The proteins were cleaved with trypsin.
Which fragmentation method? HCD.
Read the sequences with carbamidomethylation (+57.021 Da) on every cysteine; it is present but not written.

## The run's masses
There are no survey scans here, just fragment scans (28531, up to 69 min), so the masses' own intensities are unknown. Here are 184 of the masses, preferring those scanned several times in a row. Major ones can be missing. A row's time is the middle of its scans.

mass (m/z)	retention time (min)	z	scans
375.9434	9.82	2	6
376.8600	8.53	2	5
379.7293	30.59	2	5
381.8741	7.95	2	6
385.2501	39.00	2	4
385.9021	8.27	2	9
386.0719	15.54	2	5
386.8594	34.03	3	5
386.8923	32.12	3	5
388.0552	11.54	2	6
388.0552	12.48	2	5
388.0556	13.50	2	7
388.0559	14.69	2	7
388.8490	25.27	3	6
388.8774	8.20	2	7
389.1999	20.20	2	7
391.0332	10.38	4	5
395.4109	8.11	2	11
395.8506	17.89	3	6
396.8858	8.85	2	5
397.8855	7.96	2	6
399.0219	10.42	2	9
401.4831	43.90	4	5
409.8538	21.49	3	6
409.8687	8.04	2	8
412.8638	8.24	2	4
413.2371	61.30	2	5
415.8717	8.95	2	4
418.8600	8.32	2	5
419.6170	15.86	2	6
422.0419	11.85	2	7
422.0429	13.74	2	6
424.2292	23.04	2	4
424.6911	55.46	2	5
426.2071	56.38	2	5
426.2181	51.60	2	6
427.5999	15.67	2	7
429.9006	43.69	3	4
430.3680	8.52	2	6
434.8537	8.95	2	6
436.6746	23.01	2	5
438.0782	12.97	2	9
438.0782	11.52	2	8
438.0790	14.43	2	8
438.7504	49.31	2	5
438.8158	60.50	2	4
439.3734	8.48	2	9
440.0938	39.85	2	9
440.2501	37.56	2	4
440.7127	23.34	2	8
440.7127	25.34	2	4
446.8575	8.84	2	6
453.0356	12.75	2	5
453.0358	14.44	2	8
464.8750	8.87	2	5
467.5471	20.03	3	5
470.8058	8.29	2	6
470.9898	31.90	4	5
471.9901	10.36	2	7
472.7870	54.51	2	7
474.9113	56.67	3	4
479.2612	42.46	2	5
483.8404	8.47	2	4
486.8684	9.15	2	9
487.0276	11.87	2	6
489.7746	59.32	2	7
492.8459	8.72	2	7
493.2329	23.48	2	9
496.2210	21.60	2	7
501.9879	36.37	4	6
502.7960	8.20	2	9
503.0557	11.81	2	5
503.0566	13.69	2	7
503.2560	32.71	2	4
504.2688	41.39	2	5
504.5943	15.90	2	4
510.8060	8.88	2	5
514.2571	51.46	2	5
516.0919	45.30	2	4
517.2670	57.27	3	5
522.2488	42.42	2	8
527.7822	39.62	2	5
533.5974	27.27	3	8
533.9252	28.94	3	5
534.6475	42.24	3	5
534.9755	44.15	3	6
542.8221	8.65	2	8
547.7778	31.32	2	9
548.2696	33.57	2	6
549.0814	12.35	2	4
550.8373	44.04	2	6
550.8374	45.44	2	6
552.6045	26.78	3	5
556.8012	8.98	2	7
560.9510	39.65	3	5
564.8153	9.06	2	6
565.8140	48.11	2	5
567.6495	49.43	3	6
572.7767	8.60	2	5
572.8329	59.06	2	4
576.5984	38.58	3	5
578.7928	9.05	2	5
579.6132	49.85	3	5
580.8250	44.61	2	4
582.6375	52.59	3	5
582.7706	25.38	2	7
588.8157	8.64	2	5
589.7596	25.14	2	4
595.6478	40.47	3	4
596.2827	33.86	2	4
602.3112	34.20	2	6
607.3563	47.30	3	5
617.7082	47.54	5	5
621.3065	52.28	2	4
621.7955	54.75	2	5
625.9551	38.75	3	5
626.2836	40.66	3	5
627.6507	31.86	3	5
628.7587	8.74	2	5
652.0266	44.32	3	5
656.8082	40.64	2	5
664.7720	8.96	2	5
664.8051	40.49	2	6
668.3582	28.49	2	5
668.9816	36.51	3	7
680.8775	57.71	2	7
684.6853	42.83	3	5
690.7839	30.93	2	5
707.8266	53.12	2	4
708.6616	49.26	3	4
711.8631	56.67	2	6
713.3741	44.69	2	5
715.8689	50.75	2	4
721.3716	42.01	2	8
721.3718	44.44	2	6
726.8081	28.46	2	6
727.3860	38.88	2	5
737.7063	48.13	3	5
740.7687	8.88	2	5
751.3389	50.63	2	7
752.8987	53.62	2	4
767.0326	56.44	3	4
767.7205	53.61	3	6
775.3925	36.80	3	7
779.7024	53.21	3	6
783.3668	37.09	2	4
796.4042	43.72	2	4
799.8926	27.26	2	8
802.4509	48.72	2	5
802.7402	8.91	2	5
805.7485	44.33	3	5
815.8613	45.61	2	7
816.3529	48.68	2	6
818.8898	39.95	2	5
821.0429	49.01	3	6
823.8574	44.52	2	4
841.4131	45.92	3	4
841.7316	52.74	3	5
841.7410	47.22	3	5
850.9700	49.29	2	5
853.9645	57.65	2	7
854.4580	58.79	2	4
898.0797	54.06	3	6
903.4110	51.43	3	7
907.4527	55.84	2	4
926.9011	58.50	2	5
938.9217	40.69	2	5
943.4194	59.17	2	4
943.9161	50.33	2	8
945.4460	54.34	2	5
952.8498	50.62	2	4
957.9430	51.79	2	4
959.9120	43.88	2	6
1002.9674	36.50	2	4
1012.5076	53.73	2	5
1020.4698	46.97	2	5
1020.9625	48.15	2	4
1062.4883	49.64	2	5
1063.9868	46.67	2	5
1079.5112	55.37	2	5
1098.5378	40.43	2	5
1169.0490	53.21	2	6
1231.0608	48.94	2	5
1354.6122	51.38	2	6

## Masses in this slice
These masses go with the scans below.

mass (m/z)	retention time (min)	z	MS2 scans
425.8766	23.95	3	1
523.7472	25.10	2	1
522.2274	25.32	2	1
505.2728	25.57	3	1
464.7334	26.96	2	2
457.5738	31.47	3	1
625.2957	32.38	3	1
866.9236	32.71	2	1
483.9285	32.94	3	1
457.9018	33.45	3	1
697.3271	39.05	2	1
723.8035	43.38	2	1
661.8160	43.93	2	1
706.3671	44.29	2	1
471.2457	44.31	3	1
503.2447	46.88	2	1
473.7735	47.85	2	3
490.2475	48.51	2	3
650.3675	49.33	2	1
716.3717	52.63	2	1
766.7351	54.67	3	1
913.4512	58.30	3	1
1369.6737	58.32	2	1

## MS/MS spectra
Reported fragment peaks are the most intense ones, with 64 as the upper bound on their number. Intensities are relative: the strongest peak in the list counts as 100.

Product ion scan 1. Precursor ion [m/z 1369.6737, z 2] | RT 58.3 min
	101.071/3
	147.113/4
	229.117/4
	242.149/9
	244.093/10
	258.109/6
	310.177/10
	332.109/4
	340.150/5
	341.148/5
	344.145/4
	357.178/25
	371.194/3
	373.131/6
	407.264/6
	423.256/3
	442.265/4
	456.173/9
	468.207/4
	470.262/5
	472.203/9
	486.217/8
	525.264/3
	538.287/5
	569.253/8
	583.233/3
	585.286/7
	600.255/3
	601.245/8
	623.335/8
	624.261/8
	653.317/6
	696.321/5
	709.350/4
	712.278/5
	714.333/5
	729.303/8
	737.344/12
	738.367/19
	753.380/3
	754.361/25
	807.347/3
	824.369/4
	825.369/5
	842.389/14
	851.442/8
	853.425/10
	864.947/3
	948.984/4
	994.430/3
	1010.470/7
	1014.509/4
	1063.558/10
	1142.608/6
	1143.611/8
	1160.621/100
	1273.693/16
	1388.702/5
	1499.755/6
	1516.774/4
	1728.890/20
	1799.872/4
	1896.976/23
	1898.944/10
Likeliest peptide: LQDLDQEPAPDQDLPPLVTDDIYK
How sure: 99%
Fragment assignments:
m/z 147.113: y1
m/z 310.177: y2
m/z 423.256: y3
m/z 538.287: y4
m/z 653.317: y5
m/z 754.361: y6
m/z 853.425: y7
m/z 1063.558: y9
m/z 1160.621: y10
m/z 1273.693: y11
m/z 1516.774: y13
m/z 1728.890: y15
m/z 864.947: y15++
m/z 1799.872: y16
m/z 1896.976: y17
m/z 948.984: y17++
m/z 242.149: b2
m/z 357.178: b3
m/z 470.262: b4
m/z 585.286: b5
m/z 842.389: b7
m/z 1010.470: b9
m/z 737.344: y6-NH3
m/z 1142.608: y10-H2O
m/z 1143.611: y10-NH3
m/z 1499.755: y13-NH3
m/z 340.150: b3-NH3
m/z 696.321: b6-NH3
m/z 824.369: b7-H2O
m/z 825.369: b7-NH3
m/z 442.265: a4
m/z 229.117: internal DL
m/z 244.093: internal QD
m/z 258.109: internal QE
m/z 332.109: internal TDD
m/z 341.148: internal PDQ
m/z 344.145: internal DLD
m/z 407.264: internal PPLV
m/z 456.173: internal PDQD
m/z 472.203: internal QDLD
m/z 486.217: internal LDQE
m/z 569.253: internal PDQDL
m/z 623.335: internal PPLVTD
m/z 624.261: internal PAPDQD
m/z 101.071: Q immonium

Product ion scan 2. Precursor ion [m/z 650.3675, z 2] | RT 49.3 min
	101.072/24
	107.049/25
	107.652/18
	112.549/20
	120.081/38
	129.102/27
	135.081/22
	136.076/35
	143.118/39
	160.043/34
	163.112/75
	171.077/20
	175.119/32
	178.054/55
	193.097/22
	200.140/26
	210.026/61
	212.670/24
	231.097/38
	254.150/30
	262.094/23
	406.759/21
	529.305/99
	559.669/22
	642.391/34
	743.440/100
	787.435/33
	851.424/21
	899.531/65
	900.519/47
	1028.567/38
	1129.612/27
Likeliest peptide: GITEGVTLPSIGR
How sure: 99%
Fragment assignments:
m/z 175.119: y1
m/z 529.305: y5
m/z 642.391: y6
m/z 743.440: y7
m/z 899.531: y9
m/z 1028.567: y10
m/z 1129.612: y11
m/z 254.150: b3-H2O
m/z 143.118: a2

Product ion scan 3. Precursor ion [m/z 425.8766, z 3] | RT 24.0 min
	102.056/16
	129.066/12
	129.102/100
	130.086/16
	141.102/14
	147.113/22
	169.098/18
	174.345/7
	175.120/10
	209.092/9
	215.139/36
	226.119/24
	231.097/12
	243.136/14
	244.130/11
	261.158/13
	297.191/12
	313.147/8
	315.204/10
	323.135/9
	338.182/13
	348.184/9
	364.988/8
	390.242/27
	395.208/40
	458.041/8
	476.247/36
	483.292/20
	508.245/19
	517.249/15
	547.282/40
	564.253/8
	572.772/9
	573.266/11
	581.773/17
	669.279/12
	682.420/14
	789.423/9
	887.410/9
Likeliest peptide: IEEDNKAGASNK
How sure: 99%
Fragment assignments:
m/z 147.113: y1
m/z 261.158: y2
m/z 348.184: y3
m/z 476.247: y5
m/z 547.282: y6
m/z 789.423: y8
m/z 395.208: y8++
m/z 517.249: y10++
m/z 581.773: y11++
m/z 243.136: b2
m/z 508.245: b10++
m/z 129.102: y1-H2O
m/z 130.086: y1-NH3
m/z 244.130: y2-NH3
m/z 887.410: y9-NH3
m/z 572.772: y11-H2O++
m/z 573.266: y11-NH3++
m/z 215.139: a2
m/z 129.066: internal AG
m/z 102.056: E immonium

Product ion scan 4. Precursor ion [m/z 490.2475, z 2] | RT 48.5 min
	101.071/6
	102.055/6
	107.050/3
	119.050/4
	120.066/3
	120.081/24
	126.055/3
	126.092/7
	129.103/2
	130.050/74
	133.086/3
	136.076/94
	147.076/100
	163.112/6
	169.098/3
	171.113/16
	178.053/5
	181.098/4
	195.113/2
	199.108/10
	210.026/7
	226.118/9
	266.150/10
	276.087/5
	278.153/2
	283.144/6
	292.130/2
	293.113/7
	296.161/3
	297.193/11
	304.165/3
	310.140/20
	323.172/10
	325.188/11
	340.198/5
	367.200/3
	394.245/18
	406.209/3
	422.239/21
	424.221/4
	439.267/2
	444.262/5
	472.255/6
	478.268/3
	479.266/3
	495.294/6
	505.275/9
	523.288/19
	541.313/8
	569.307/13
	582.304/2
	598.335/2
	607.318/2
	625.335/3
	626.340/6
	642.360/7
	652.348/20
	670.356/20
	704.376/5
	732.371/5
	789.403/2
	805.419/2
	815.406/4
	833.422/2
Likeliest peptide: TPPAGVFYQ
How sure: 99%
Fragment assignments:
m/z 147.076: y1
m/z 310.140: y2
m/z 199.108: b2
m/z 296.161: b3
m/z 367.200: b4
m/z 424.221: b5
m/z 523.288: b6
m/z 670.356: b7
m/z 833.422: b8
m/z 130.050: y1-NH3
m/z 292.130: y2-H2O
m/z 293.113: y2-NH3
m/z 181.098: b2-H2O
m/z 278.153: b3-H2O
m/z 406.209: b5-H2O
m/z 505.275: b6-H2O
m/z 652.348: b7-H2O
m/z 815.406: b8-H2O
m/z 171.113: a2
m/z 495.294: a6
m/z 642.360: a7
m/z 169.098: internal PA
m/z 195.113: internal PP
m/z 226.118: internal PAG
m/z 266.150: internal PPA
m/z 304.165: internal GVF
m/z 323.172: internal PPAG
m/z 325.188: internal PAGV
m/z 422.239: internal PPAGV
m/z 472.255: internal PAGVF
m/z 569.307: internal PPAGVF
m/z 101.071: Q immonium
m/z 120.081: F immonium
m/z 136.076: Y immonium

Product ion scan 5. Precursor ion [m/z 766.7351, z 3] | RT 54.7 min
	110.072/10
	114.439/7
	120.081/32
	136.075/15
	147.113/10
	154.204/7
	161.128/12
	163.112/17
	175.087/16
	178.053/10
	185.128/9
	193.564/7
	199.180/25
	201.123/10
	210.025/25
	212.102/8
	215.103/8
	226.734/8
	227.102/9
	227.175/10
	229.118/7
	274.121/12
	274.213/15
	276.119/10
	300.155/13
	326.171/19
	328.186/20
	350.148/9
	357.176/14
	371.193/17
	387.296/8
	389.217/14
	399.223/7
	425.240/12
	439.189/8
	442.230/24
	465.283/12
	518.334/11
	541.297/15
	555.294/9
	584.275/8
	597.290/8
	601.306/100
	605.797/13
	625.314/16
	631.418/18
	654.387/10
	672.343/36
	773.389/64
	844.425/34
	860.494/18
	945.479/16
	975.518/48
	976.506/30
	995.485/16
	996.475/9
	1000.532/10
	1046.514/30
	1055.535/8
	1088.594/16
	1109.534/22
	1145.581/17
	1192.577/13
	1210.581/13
Likeliest peptide: VDLAAALSSPEVVTTATAPGNASR
How sure: 99%
Fragment assignments:
m/z 601.306: y6
m/z 672.343: y7
m/z 773.389: y8
m/z 844.425: y9
m/z 945.479: y10
m/z 1046.514: y11
m/z 1145.581: y12
m/z 215.103: b2
m/z 328.186: b3
m/z 399.223: b4
m/z 541.297: b6
m/z 654.387: b7
m/z 584.275: y6-NH3
m/z 300.155: internal DLA
m/z 326.171: internal PEV
m/z 371.193: internal DLAA
m/z 425.240: internal PEVV

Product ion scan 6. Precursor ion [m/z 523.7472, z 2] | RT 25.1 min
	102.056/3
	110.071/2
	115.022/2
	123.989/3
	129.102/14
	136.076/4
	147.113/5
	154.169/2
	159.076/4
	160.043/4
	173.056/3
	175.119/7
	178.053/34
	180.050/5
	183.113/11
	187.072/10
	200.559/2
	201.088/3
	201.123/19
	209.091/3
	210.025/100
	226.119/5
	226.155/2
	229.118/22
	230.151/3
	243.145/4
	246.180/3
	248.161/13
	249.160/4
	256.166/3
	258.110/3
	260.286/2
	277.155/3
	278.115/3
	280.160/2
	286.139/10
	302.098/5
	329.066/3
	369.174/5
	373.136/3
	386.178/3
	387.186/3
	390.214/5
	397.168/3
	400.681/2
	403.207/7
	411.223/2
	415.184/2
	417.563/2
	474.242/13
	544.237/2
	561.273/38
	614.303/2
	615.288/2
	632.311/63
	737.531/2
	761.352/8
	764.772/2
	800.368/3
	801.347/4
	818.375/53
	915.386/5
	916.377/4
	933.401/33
Likeliest peptide: LDGEASANNR
How sure: 85%
Alternative assignments: IDGEASANNR (prob. 15%)
The sequence fits with Ile and with Leu.
Fragment assignments, assuming the first:
m/z 175.119: y1
m/z 403.207: y3
m/z 474.242: y4
m/z 561.273: y5
m/z 632.311: y6
m/z 761.352: y7
m/z 818.375: y8
m/z 933.401: y9
m/z 229.118: b2
m/z 286.139: b3
m/z 415.184: b4
m/z 386.178: y3-NH3
m/z 614.303: y6-H2O
m/z 615.288: y6-NH3
m/z 800.368: y8-H2O
m/z 801.347: y8-NH3
m/z 400.681: y8-H2O++
m/z 915.386: y9-H2O
m/z 916.377: y9-NH3
m/z 397.168: b4-H2O
m/z 201.123: a2
m/z 387.186: a4
m/z 159.076: internal AS
m/z 173.056: internal DG
m/z 187.072: internal GE
m/z 201.088: internal EA
m/z 258.110: internal GEA
m/z 302.098: internal DGE
m/z 373.136: internal DGEA
m/z 102.056: E immonium

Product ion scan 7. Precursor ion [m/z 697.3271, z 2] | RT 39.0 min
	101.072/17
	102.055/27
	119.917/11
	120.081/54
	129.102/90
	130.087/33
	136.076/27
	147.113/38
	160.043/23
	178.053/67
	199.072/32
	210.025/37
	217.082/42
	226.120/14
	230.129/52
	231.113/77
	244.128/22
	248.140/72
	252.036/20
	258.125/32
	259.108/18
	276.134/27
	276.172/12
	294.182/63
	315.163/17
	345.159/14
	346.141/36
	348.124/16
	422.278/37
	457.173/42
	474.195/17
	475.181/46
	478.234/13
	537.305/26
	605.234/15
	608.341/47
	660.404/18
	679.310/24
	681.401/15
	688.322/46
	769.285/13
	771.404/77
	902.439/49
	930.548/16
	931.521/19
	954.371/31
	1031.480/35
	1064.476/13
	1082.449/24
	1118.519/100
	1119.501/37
Likeliest peptide: QFSEMYADKFK
How sure: 99%
Fragment assignments:
m/z 147.113: y1
m/z 294.182: y2
m/z 422.278: y3
m/z 537.305: y4
m/z 608.341: y5
m/z 771.404: y6
m/z 902.439: y7
m/z 1031.480: y8
m/z 1118.519: y9
m/z 276.134: b2
m/z 129.102: y1-H2O
m/z 130.087: y1-NH3
m/z 276.172: y2-H2O
m/z 258.125: b2-H2O
m/z 259.108: b2-NH3
m/z 345.159: b3-H2O
m/z 346.141: b3-NH3
m/z 474.195: b4-H2O
m/z 475.181: b4-NH3
m/z 605.234: b5-H2O
m/z 769.285: b6-NH3
m/z 954.371: b8-H2O
m/z 1082.449: b9-H2O
m/z 101.072: a1
m/z 248.140: a2
m/z 688.322: prec-H2O++
m/z 199.072: internal SE-H2O
m/z 217.082: internal SE
m/z 244.128: internal DK
m/z 348.124: internal SEM
m/z 102.055: E immonium
m/z 120.081: F immonium
m/z 136.076: Y immonium

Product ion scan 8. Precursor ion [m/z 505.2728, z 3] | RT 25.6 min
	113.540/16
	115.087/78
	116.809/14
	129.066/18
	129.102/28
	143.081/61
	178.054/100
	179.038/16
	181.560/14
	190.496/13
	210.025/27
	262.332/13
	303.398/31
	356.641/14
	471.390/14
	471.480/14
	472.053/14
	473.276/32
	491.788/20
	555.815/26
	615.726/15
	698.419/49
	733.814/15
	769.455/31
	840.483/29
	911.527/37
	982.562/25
Likeliest peptide: AASSSGAAAAAPKPASAK
How sure: 90%
Fragment assignments:
m/z 473.276: y5
m/z 698.419: y7
m/z 769.455: y8
m/z 840.483: y9
m/z 911.527: y10
m/z 982.562: y11
m/z 491.788: y11++
m/z 555.815: y13++
m/z 143.081: b2
m/z 129.102: y1-H2O
m/z 115.087: a2
m/z 129.066: internal GA

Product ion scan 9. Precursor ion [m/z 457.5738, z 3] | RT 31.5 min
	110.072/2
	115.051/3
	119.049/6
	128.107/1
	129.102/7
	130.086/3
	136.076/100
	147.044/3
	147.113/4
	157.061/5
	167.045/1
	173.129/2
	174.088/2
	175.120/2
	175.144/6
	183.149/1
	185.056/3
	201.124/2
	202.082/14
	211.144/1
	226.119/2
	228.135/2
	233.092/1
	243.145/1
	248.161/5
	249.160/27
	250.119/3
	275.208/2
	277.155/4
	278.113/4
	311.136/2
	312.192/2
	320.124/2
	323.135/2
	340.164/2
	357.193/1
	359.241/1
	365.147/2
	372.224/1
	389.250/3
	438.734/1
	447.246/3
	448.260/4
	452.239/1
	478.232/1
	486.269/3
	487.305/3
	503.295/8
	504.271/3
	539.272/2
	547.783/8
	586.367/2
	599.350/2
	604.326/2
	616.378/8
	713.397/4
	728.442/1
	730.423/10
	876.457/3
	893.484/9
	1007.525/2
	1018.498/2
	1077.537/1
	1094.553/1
Likeliest peptide: YLSNYNLNNKK
How sure: 99%
Fragment assignments:
m/z 147.113: y1
m/z 275.208: y2
m/z 389.250: y3
m/z 503.295: y4
m/z 616.378: y5
m/z 730.423: y6
m/z 893.484: y7
m/z 447.246: y7++
m/z 1007.525: y8
m/z 504.271: y8++
m/z 1094.553: y9
m/z 547.783: y9++
m/z 604.326: y10++
m/z 277.155: b2
m/z 478.232: b4
m/z 129.102: y1-H2O
m/z 130.086: y1-NH3
m/z 372.224: y3-NH3
m/z 486.269: y4-NH3
m/z 599.350: y5-NH3
m/z 713.397: y6-NH3
m/z 876.457: y7-NH3
m/z 438.734: y7-NH3++
m/z 1077.537: y9-NH3
m/z 539.272: y9-NH3++
m/z 249.160: a2
m/z 173.129: internal LS-CO
m/z 174.088: internal SN-CO
m/z 201.124: internal LS
m/z 202.082: internal SN
m/z 228.135: internal NL
m/z 243.145: internal NK
m/z 250.119: internal NY-CO
m/z 278.113: internal NY
m/z 365.147: internal SNY
m/z 136.076: Y immonium

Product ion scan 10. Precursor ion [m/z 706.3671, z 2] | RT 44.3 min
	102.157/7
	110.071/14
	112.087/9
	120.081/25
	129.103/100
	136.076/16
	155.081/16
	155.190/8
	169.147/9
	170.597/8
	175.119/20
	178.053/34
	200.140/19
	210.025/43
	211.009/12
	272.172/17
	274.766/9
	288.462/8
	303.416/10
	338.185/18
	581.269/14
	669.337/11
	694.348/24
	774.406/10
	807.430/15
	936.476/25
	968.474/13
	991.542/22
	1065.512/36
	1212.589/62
Likeliest peptide: AKFEELINEYR
How sure: 99%
Fragment assignments:
m/z 175.119: y1
m/z 338.185: y2
m/z 581.269: y4
m/z 694.348: y5
m/z 807.430: y6
m/z 936.476: y7
m/z 1065.512: y8
m/z 1212.589: y9
m/z 200.140: b2
m/z 112.087: R-NH3 immonium
m/z 120.081: F immonium
m/z 136.076: Y immonium

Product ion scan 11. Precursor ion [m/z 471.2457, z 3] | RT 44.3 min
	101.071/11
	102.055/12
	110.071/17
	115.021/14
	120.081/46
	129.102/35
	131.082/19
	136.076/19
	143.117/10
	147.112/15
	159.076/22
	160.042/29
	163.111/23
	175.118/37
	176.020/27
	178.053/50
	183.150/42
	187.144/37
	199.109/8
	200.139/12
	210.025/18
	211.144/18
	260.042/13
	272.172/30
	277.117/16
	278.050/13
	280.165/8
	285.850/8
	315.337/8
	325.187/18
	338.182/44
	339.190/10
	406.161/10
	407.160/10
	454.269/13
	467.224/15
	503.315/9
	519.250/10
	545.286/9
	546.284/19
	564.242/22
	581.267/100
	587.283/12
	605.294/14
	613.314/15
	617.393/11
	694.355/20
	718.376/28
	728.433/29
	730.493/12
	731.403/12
The same neutral mass as scan 10, in a different charge state and at about the same time. Recurring here: scan 10's b2, y1, y2, y4 and y5.
Likeliest peptide: AKFEELINEYR
How sure: 99%
Fragment assignments:
m/z 175.118: y1
m/z 338.182: y2
m/z 467.224: y3
m/z 581.267: y4
m/z 694.355: y5
m/z 200.139: b2
m/z 605.294: b5
m/z 718.376: b6
m/z 564.242: y4-NH3
m/z 587.283: b5-H2O
m/z 406.161: internal FEE
m/z 102.055: E immonium
m/z 120.081: F immonium
m/z 136.076: Y immonium

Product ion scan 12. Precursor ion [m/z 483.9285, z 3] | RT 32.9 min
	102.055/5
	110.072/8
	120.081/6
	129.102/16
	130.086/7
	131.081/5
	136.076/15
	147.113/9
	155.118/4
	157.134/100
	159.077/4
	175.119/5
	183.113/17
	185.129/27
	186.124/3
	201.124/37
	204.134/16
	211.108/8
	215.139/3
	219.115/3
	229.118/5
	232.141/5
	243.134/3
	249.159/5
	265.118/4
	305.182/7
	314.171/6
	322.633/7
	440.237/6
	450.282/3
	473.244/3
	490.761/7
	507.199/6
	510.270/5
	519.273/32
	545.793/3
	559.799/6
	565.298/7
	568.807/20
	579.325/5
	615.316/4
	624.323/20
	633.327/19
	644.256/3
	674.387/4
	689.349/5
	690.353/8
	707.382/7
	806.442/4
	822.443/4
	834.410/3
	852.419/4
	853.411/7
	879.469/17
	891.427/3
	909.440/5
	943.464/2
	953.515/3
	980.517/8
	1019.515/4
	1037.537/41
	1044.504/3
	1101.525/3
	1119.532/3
Likeliest peptide: AIEVGTGTRPYTGK
How sure: 99%
Fragment assignments:
m/z 147.113: y1
m/z 204.134: y2
m/z 305.182: y3
m/z 565.298: y5
m/z 822.443: y7
m/z 879.469: y8
m/z 440.237: y8++
m/z 980.517: y9
m/z 490.761: y9++
m/z 1037.537: y10
m/z 519.273: y10++
m/z 568.807: y11++
m/z 633.327: y12++
m/z 185.129: b2
m/z 314.171: b3
m/z 129.102: y1-H2O
m/z 130.086: y1-NH3
m/z 186.124: y2-H2O
m/z 510.270: y10-H2O++
m/z 559.799: y11-H2O++
m/z 624.323: y12-H2O++
m/z 615.316: b12-NH3++
m/z 157.134: a2
m/z 131.081: internal GT-CO
m/z 159.077: internal GT
m/z 201.124: internal EV-CO
m/z 211.108: internal EV-H2O
m/z 215.139: internal IE-CO
m/z 229.118: internal EV
m/z 243.134: internal IE
m/z 265.118: internal YT
m/z 102.055: E immonium
m/z 136.076: Y immonium

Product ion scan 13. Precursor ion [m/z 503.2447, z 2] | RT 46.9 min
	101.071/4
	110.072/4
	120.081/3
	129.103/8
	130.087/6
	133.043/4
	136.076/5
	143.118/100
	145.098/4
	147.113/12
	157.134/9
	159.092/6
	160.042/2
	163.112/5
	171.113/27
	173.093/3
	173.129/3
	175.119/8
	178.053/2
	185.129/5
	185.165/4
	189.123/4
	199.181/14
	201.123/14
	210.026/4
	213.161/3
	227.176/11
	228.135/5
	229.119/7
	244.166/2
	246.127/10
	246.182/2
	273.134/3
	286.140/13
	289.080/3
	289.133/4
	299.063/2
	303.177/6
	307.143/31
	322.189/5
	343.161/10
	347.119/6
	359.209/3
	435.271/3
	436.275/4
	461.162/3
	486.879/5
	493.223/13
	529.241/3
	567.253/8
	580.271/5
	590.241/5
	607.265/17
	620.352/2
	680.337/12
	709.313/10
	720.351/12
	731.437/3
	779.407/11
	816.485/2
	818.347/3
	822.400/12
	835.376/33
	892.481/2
Likeliest peptide: GLDLNWCK
How sure: 99%
Fragment assignments:
m/z 147.113: y1
m/z 307.143: y2
m/z 493.223: y3
m/z 607.265: y4
m/z 720.351: y5
m/z 835.376: y6
m/z 171.113: b2
m/z 286.140: b3
m/z 129.103: y1-H2O
m/z 130.087: y1-NH3
m/z 289.133: y2-H2O
m/z 590.241: y4-NH3
m/z 818.347: y6-NH3
m/z 143.118: a2
m/z 201.123: internal LD-CO
m/z 228.135: internal LN
m/z 229.119: internal LD
m/z 343.161: internal DLN
m/z 347.119: internal WC
m/z 461.162: internal NWC
m/z 529.241: internal DLNW
m/z 133.043: C(cam) immonium
m/z 159.092: W immonium

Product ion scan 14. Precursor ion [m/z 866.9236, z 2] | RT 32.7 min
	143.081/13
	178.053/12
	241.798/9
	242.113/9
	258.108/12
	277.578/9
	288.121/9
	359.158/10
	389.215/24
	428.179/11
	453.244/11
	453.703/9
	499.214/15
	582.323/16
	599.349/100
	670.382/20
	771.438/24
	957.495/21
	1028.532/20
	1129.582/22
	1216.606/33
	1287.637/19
Likeliest peptide: AADTSASTADATAPINQK
How sure: 99%
Fragment assignments:
m/z 389.215: y3
m/z 599.349: y5
m/z 670.382: y6
m/z 771.438: y7
m/z 957.495: y9
m/z 1028.532: y10
m/z 1129.582: y11
m/z 1216.606: y12
m/z 1287.637: y13
m/z 143.081: b2
m/z 258.108: b3
m/z 359.158: b4
m/z 582.323: y5-NH3
m/z 428.179: b5-H2O
m/z 499.214: b6-H2O
m/z 453.244: internal PINQ

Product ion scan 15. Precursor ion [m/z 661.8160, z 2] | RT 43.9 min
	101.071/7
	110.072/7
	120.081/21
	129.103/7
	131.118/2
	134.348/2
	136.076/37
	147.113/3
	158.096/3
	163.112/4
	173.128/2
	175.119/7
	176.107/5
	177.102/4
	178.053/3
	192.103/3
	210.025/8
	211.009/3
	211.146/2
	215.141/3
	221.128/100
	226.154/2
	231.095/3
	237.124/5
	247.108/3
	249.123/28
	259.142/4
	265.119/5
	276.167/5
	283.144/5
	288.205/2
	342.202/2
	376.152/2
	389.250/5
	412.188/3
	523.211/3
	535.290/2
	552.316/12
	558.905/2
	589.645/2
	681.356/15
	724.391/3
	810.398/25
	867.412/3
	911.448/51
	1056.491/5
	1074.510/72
Likeliest peptide: TFYTEEYITR
How sure: 99%
Fragment assignments:
m/z 175.119: y1
m/z 276.167: y2
m/z 389.250: y3
m/z 552.316: y4
m/z 681.356: y5
m/z 810.398: y6
m/z 911.448: y7
m/z 1074.510: y8
m/z 249.123: b2
m/z 412.188: b3
m/z 259.142: y2-NH3
m/z 535.290: y4-NH3
m/z 1056.491: y8-H2O
m/z 221.128: a2
m/z 215.141: internal IT
m/z 231.095: internal TE
m/z 237.124: internal YT-CO
m/z 247.108: internal YT-H2O
m/z 265.119: internal YT
m/z 120.081: F immonium
m/z 136.076: Y immonium

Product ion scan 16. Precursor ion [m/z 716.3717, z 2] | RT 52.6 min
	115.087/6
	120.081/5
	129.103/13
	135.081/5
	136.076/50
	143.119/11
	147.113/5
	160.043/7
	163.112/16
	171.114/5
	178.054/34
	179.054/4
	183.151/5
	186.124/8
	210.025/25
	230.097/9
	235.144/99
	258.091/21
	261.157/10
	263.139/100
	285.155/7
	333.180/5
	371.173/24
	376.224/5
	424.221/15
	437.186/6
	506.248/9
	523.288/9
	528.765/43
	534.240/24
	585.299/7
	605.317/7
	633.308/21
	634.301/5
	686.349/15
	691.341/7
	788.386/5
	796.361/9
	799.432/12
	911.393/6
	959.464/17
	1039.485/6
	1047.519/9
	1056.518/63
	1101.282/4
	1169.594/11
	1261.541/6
Likeliest peptide: VYLPCLYVYNK
How sure: 99%
Fragment assignments:
m/z 147.113: y1
m/z 261.157: y2
m/z 424.221: y3
m/z 523.288: y4
m/z 686.349: y5
m/z 799.432: y6
m/z 959.464: y7
m/z 1056.518: y8
m/z 528.765: y8++
m/z 1169.594: y9
m/z 585.299: y9++
m/z 263.139: b2
m/z 376.224: b3
m/z 633.308: b5
m/z 129.103: y1-H2O
m/z 1039.485: y8-NH3
m/z 235.144: a2
m/z 230.097: internal PC-CO
m/z 258.091: internal PC
m/z 371.173: internal LPC
m/z 437.186: internal CLY
m/z 534.240: internal YLPC
m/z 136.076: Y immonium

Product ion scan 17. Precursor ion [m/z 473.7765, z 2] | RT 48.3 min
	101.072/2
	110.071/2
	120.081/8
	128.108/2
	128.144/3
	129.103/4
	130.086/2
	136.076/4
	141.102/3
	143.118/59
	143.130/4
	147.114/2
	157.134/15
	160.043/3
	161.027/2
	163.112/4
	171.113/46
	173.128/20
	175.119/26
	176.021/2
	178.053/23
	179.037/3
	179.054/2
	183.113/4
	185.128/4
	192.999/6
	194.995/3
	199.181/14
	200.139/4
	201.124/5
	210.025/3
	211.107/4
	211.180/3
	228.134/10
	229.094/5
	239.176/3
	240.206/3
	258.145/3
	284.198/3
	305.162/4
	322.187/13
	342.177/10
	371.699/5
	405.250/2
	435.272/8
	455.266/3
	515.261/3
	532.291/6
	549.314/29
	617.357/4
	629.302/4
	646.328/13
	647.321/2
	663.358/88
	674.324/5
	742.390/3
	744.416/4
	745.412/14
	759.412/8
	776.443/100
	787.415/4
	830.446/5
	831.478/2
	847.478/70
Likeliest peptide: VALNNLFR
How sure: 99%
Fragment assignments:
m/z 175.119: y1
m/z 322.187: y2
m/z 435.272: y3
m/z 549.314: y4
m/z 663.358: y5
m/z 776.443: y6
m/z 847.478: y7
m/z 171.113: b2
m/z 284.198: b3
m/z 305.162: y2-NH3
m/z 532.291: y4-NH3
m/z 646.328: y5-NH3
m/z 759.412: y6-NH3
m/z 830.446: y7-NH3
m/z 143.118: a2
m/z 157.134: internal AL-CO
m/z 185.128: internal AL
m/z 200.139: internal LN-CO
m/z 228.134: internal LN
m/z 229.094: internal NN
m/z 342.177: internal LNN
m/z 120.081: F immonium

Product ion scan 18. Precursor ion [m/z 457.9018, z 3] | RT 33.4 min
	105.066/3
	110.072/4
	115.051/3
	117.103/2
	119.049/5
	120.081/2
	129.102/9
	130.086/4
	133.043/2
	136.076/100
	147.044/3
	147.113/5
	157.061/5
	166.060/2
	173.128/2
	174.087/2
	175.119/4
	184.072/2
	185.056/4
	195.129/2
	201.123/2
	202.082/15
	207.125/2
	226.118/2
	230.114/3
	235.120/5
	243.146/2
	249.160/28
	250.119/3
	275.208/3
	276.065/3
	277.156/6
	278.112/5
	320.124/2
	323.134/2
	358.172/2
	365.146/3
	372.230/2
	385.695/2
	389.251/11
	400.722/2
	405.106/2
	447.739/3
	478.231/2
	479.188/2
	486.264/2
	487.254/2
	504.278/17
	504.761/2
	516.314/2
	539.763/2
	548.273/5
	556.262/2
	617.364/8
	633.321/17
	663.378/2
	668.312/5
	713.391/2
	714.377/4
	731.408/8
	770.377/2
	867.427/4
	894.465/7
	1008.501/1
Compared with scan 9, the neutral mass is about 0.98 Da heavier. Shared peaks include that scan's b2, b4, y1, y2 and y3. Shifted by that mass, divided by the ion's charge: that scan's y4 to 504.278, y5 to 617.364, y6 to 731.408, y7 to 894.465, y7++ to 447.739.
Likeliest peptide: YLSNYNLN[Deamidated]NKK
How sure: 99%
Fragment assignments:
m/z 147.113: y1
m/z 275.208: y2
m/z 389.251: y3
m/z 195.129: y3++
m/z 504.278: y4
m/z 617.364: y5
m/z 731.408: y6
m/z 894.465: y7
m/z 447.739: y7++
m/z 1008.501: y8
m/z 504.761: y8++
m/z 548.273: y9++
m/z 277.156: b2
m/z 478.231: b4
m/z 129.102: y1-H2O
m/z 130.086: y1-NH3
m/z 372.230: y3-NH3
m/z 486.264: y4-H2O
m/z 487.254: y4-NH3
m/z 714.377: y6-NH3
m/z 539.763: y9-NH3++
m/z 249.160: a2
m/z 173.128: internal LS-CO
m/z 174.087: internal SN-CO
m/z 184.072: internal SN-H2O
m/z 201.123: internal LS
m/z 202.082: internal SN
m/z 243.146: internal NK
m/z 250.119: internal NY-CO
m/z 278.112: internal NY
m/z 358.172: internal N[Deamidated]NK
m/z 365.146: internal SNY
m/z 479.188: internal SNYN
m/z 136.076: Y immonium

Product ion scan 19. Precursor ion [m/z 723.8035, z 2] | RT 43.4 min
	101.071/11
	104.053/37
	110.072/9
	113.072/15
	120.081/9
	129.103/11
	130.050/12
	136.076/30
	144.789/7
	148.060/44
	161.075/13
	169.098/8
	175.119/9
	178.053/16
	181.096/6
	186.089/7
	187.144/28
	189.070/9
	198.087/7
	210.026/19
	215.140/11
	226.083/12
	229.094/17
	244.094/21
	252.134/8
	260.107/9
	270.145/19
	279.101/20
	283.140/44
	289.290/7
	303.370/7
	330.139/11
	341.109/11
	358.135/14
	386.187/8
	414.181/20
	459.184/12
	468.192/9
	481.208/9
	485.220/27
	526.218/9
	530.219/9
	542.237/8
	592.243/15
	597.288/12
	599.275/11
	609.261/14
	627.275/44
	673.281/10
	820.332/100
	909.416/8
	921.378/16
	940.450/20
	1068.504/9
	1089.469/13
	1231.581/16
Likeliest peptide: GGNEPATPGQMAGME
How sure: 99%
Fragment assignments:
m/z 148.060: y1
m/z 279.101: y2
m/z 820.332: y8
m/z 921.378: y9
m/z 1089.469: y11
m/z 229.094: b3
m/z 358.135: b4
m/z 627.275: b7
m/z 130.050: y1-H2O
m/z 341.109: b4-NH3
m/z 609.261: b7-H2O
m/z 330.139: a4
m/z 599.275: a7
m/z 252.134: internal PAT-H2O
m/z 260.107: internal MAG
m/z 270.145: internal PAT
m/z 283.140: internal PGQ
m/z 414.181: internal PGQM
m/z 485.220: internal PGQMA
m/z 542.237: internal PGQMAG
m/z 101.071: Q immonium
m/z 104.053: M immonium

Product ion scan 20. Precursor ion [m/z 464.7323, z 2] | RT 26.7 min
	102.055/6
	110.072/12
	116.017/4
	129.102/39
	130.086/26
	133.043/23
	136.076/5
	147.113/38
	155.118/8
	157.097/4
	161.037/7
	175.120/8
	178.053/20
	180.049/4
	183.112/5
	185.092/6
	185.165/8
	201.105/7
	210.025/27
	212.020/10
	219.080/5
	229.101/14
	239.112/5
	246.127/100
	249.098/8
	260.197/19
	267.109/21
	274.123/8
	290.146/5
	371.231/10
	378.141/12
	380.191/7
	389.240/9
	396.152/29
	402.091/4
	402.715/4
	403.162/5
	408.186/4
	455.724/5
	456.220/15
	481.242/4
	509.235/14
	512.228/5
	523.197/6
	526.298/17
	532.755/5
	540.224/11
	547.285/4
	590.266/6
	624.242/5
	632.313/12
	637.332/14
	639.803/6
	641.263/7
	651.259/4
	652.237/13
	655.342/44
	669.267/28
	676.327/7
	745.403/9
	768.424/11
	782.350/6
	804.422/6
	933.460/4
Likeliest peptide: CIEHEIK
How sure: 99%
Fragment assignments:
m/z 147.113: y1
m/z 260.197: y2
m/z 389.240: y3
m/z 526.298: y4
m/z 655.342: y5
m/z 768.424: y6
m/z 274.123: b2
m/z 403.162: b3
m/z 540.224: b4
m/z 669.267: b5
m/z 782.350: b6
m/z 129.102: y1-H2O
m/z 130.086: y1-NH3
m/z 371.231: y3-H2O
m/z 637.332: y5-H2O
m/z 651.259: b5-H2O
m/z 133.043: a1
m/z 246.127: a2
m/z 512.228: a4
m/z 455.724: prec-H2O++
m/z 456.220: prec-NH3++
m/z 239.112: internal EH-CO
m/z 249.098: internal EH-H2O
m/z 267.109: internal EH
m/z 378.141: internal EHE-H2O
m/z 380.191: internal IEH
m/z 396.152: internal EHE
m/z 509.235: internal IEHE
m/z 102.055: E immonium
m/z 110.072: H immonium

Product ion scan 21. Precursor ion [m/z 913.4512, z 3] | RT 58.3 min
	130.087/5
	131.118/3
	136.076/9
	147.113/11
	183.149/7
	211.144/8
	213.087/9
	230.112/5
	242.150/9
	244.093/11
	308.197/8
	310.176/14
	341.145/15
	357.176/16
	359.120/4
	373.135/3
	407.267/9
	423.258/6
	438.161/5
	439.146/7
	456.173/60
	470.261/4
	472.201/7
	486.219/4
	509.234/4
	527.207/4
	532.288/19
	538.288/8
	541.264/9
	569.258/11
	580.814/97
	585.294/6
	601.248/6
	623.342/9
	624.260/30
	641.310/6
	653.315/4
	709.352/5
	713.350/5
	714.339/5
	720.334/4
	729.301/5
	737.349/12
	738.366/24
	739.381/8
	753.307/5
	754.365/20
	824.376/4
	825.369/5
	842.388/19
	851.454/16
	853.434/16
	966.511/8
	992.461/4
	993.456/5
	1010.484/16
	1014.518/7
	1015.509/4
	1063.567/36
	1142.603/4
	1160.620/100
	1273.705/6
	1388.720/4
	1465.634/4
Same neutral mass as scan 1, at another charge and at about the same time. Recurring here: scan 1's y3, y4, y5, y6, y7, y9, y10 and y11.
Likeliest peptide: LQDLDQEPAPDQDLPPLVTDDIYK
How sure: 99%
Fragment assignments:
m/z 147.113: y1
m/z 310.176: y2
m/z 423.258: y3
m/z 538.288: y4
m/z 653.315: y5
m/z 754.365: y6
m/z 853.434: y7
m/z 966.511: y8
m/z 1063.567: y9
m/z 532.288: y9++
m/z 1160.620: y10
m/z 580.814: y10++
m/z 1273.705: y11
m/z 1388.720: y12
m/z 242.150: b2
m/z 357.176: b3
m/z 470.261: b4
m/z 585.294: b5
m/z 713.350: b6
m/z 842.388: b7
m/z 1010.484: b9
m/z 1465.634: b13
m/z 130.087: y1-NH3
m/z 1142.603: y10-H2O
m/z 824.376: b7-H2O
m/z 825.369: b7-NH3
m/z 992.461: b9-H2O
m/z 993.456: b9-NH3
m/z 183.149: internal LP-CO
m/z 211.144: internal LP
m/z 213.087: internal PD
m/z 244.093: internal QD
m/z 308.197: internal LPP
m/z 341.145: internal PDQ
m/z 359.120: internal DQD
m/z 373.135: internal DQE
m/z 407.267: internal PPLV
m/z 456.173: internal PDQD
m/z 472.201: internal QDLD
m/z 486.219: internal LDQE
m/z 509.234: internal PAPDQ
m/z 569.258: internal PDQDL
m/z 623.342: internal PPLVTD
m/z 624.260: internal PAPDQD
m/z 641.310: internal PLVTDD
m/z 136.076: Y immonium

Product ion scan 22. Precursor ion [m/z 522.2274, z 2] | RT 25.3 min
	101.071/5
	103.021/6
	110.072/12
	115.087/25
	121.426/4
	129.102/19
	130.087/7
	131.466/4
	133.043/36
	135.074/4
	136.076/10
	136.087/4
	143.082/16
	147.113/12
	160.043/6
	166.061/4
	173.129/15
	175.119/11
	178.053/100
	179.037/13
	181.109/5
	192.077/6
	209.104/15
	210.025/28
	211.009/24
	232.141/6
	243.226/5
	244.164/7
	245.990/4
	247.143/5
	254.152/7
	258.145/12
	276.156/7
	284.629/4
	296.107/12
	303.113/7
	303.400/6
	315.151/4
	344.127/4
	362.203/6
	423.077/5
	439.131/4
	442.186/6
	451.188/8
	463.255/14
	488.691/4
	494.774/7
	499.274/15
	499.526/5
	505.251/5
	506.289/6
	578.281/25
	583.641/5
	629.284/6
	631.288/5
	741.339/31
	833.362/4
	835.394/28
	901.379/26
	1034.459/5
Likeliest peptide: AACYDTSQK
How sure: 99%
Fragment assignments:
m/z 147.113: y1
m/z 362.203: y3
m/z 463.255: y4
m/z 578.281: y5
m/z 741.339: y6
m/z 901.379: y7
m/z 451.188: y7++
m/z 143.082: b2
m/z 303.113: b3
m/z 129.102: y1-H2O
m/z 130.087: y1-NH3
m/z 258.145: y2-NH3
m/z 442.186: y7-H2O++
m/z 115.087: a2
m/z 439.131: internal CYD
m/z 101.071: Q immonium
m/z 133.043: C(cam) immonium
m/z 136.076: Y immonium

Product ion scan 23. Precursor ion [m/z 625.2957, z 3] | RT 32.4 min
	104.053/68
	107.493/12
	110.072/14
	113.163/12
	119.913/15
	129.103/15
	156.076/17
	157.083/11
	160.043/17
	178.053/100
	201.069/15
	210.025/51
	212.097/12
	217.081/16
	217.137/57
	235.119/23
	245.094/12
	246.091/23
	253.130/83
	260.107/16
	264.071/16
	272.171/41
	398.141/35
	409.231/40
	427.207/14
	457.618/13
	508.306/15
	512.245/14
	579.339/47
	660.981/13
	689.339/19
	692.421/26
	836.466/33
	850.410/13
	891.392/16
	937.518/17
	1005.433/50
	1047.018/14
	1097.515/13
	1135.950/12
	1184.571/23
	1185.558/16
Likeliest peptide: MNSEARSCTGSLAVHPR as its M+1 isotope
How sure: 85%
Alternative assignments: MN[Deamidated]SEARSCTGSLAVHPR (prob. 5%)
Either deamidation, or the instrument picked a heavier isotope.
Fragment assignments, assuming the first:
m/z 272.171: y2
m/z 409.231: y3
m/z 508.306: y4
m/z 579.339: y5
m/z 692.421: y6
m/z 836.466: y8
m/z 937.518: y9
m/z 1184.571: y11
m/z 246.091: b2
m/z 104.053: M immonium
m/z 110.072: H immonium

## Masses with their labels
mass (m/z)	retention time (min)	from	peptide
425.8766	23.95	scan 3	IEEDNKAGASNK
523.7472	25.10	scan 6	LDGEASANNR
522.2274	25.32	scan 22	AACYDTSQK
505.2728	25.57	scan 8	AASSSGAAAAAPKPASAK
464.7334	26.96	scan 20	CIEHEIK
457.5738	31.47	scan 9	YLSNYNLNNKK
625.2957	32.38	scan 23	MNSEARSCTGSLAVHPR as its M+1 isotope
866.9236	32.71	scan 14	AADTSASTADATAPINQK
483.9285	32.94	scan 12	AIEVGTGTRPYTGK
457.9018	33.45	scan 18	YLSNYNLN[Deamidated]NKK
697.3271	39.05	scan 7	QFSEMYADKFK
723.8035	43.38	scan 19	GGNEPATPGQMAGME
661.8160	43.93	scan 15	TFYTEEYITR
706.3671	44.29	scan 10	AKFEELINEYR
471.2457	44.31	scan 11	AKFEELINEYR
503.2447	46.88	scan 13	GLDLNWCK
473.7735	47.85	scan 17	VALNNLFR
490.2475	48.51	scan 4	TPPAGVFYQ
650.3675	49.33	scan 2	GITEGVTLPSIGR
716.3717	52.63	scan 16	VYLPCLYVYNK
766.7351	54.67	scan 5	VDLAAALSSPEVVTTATAPGNASR
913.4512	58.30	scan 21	LQDLDQEPAPDQDLPPLVTDDIYK
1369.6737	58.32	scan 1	LQDLDQEPAPDQDLPPLVTDDIYK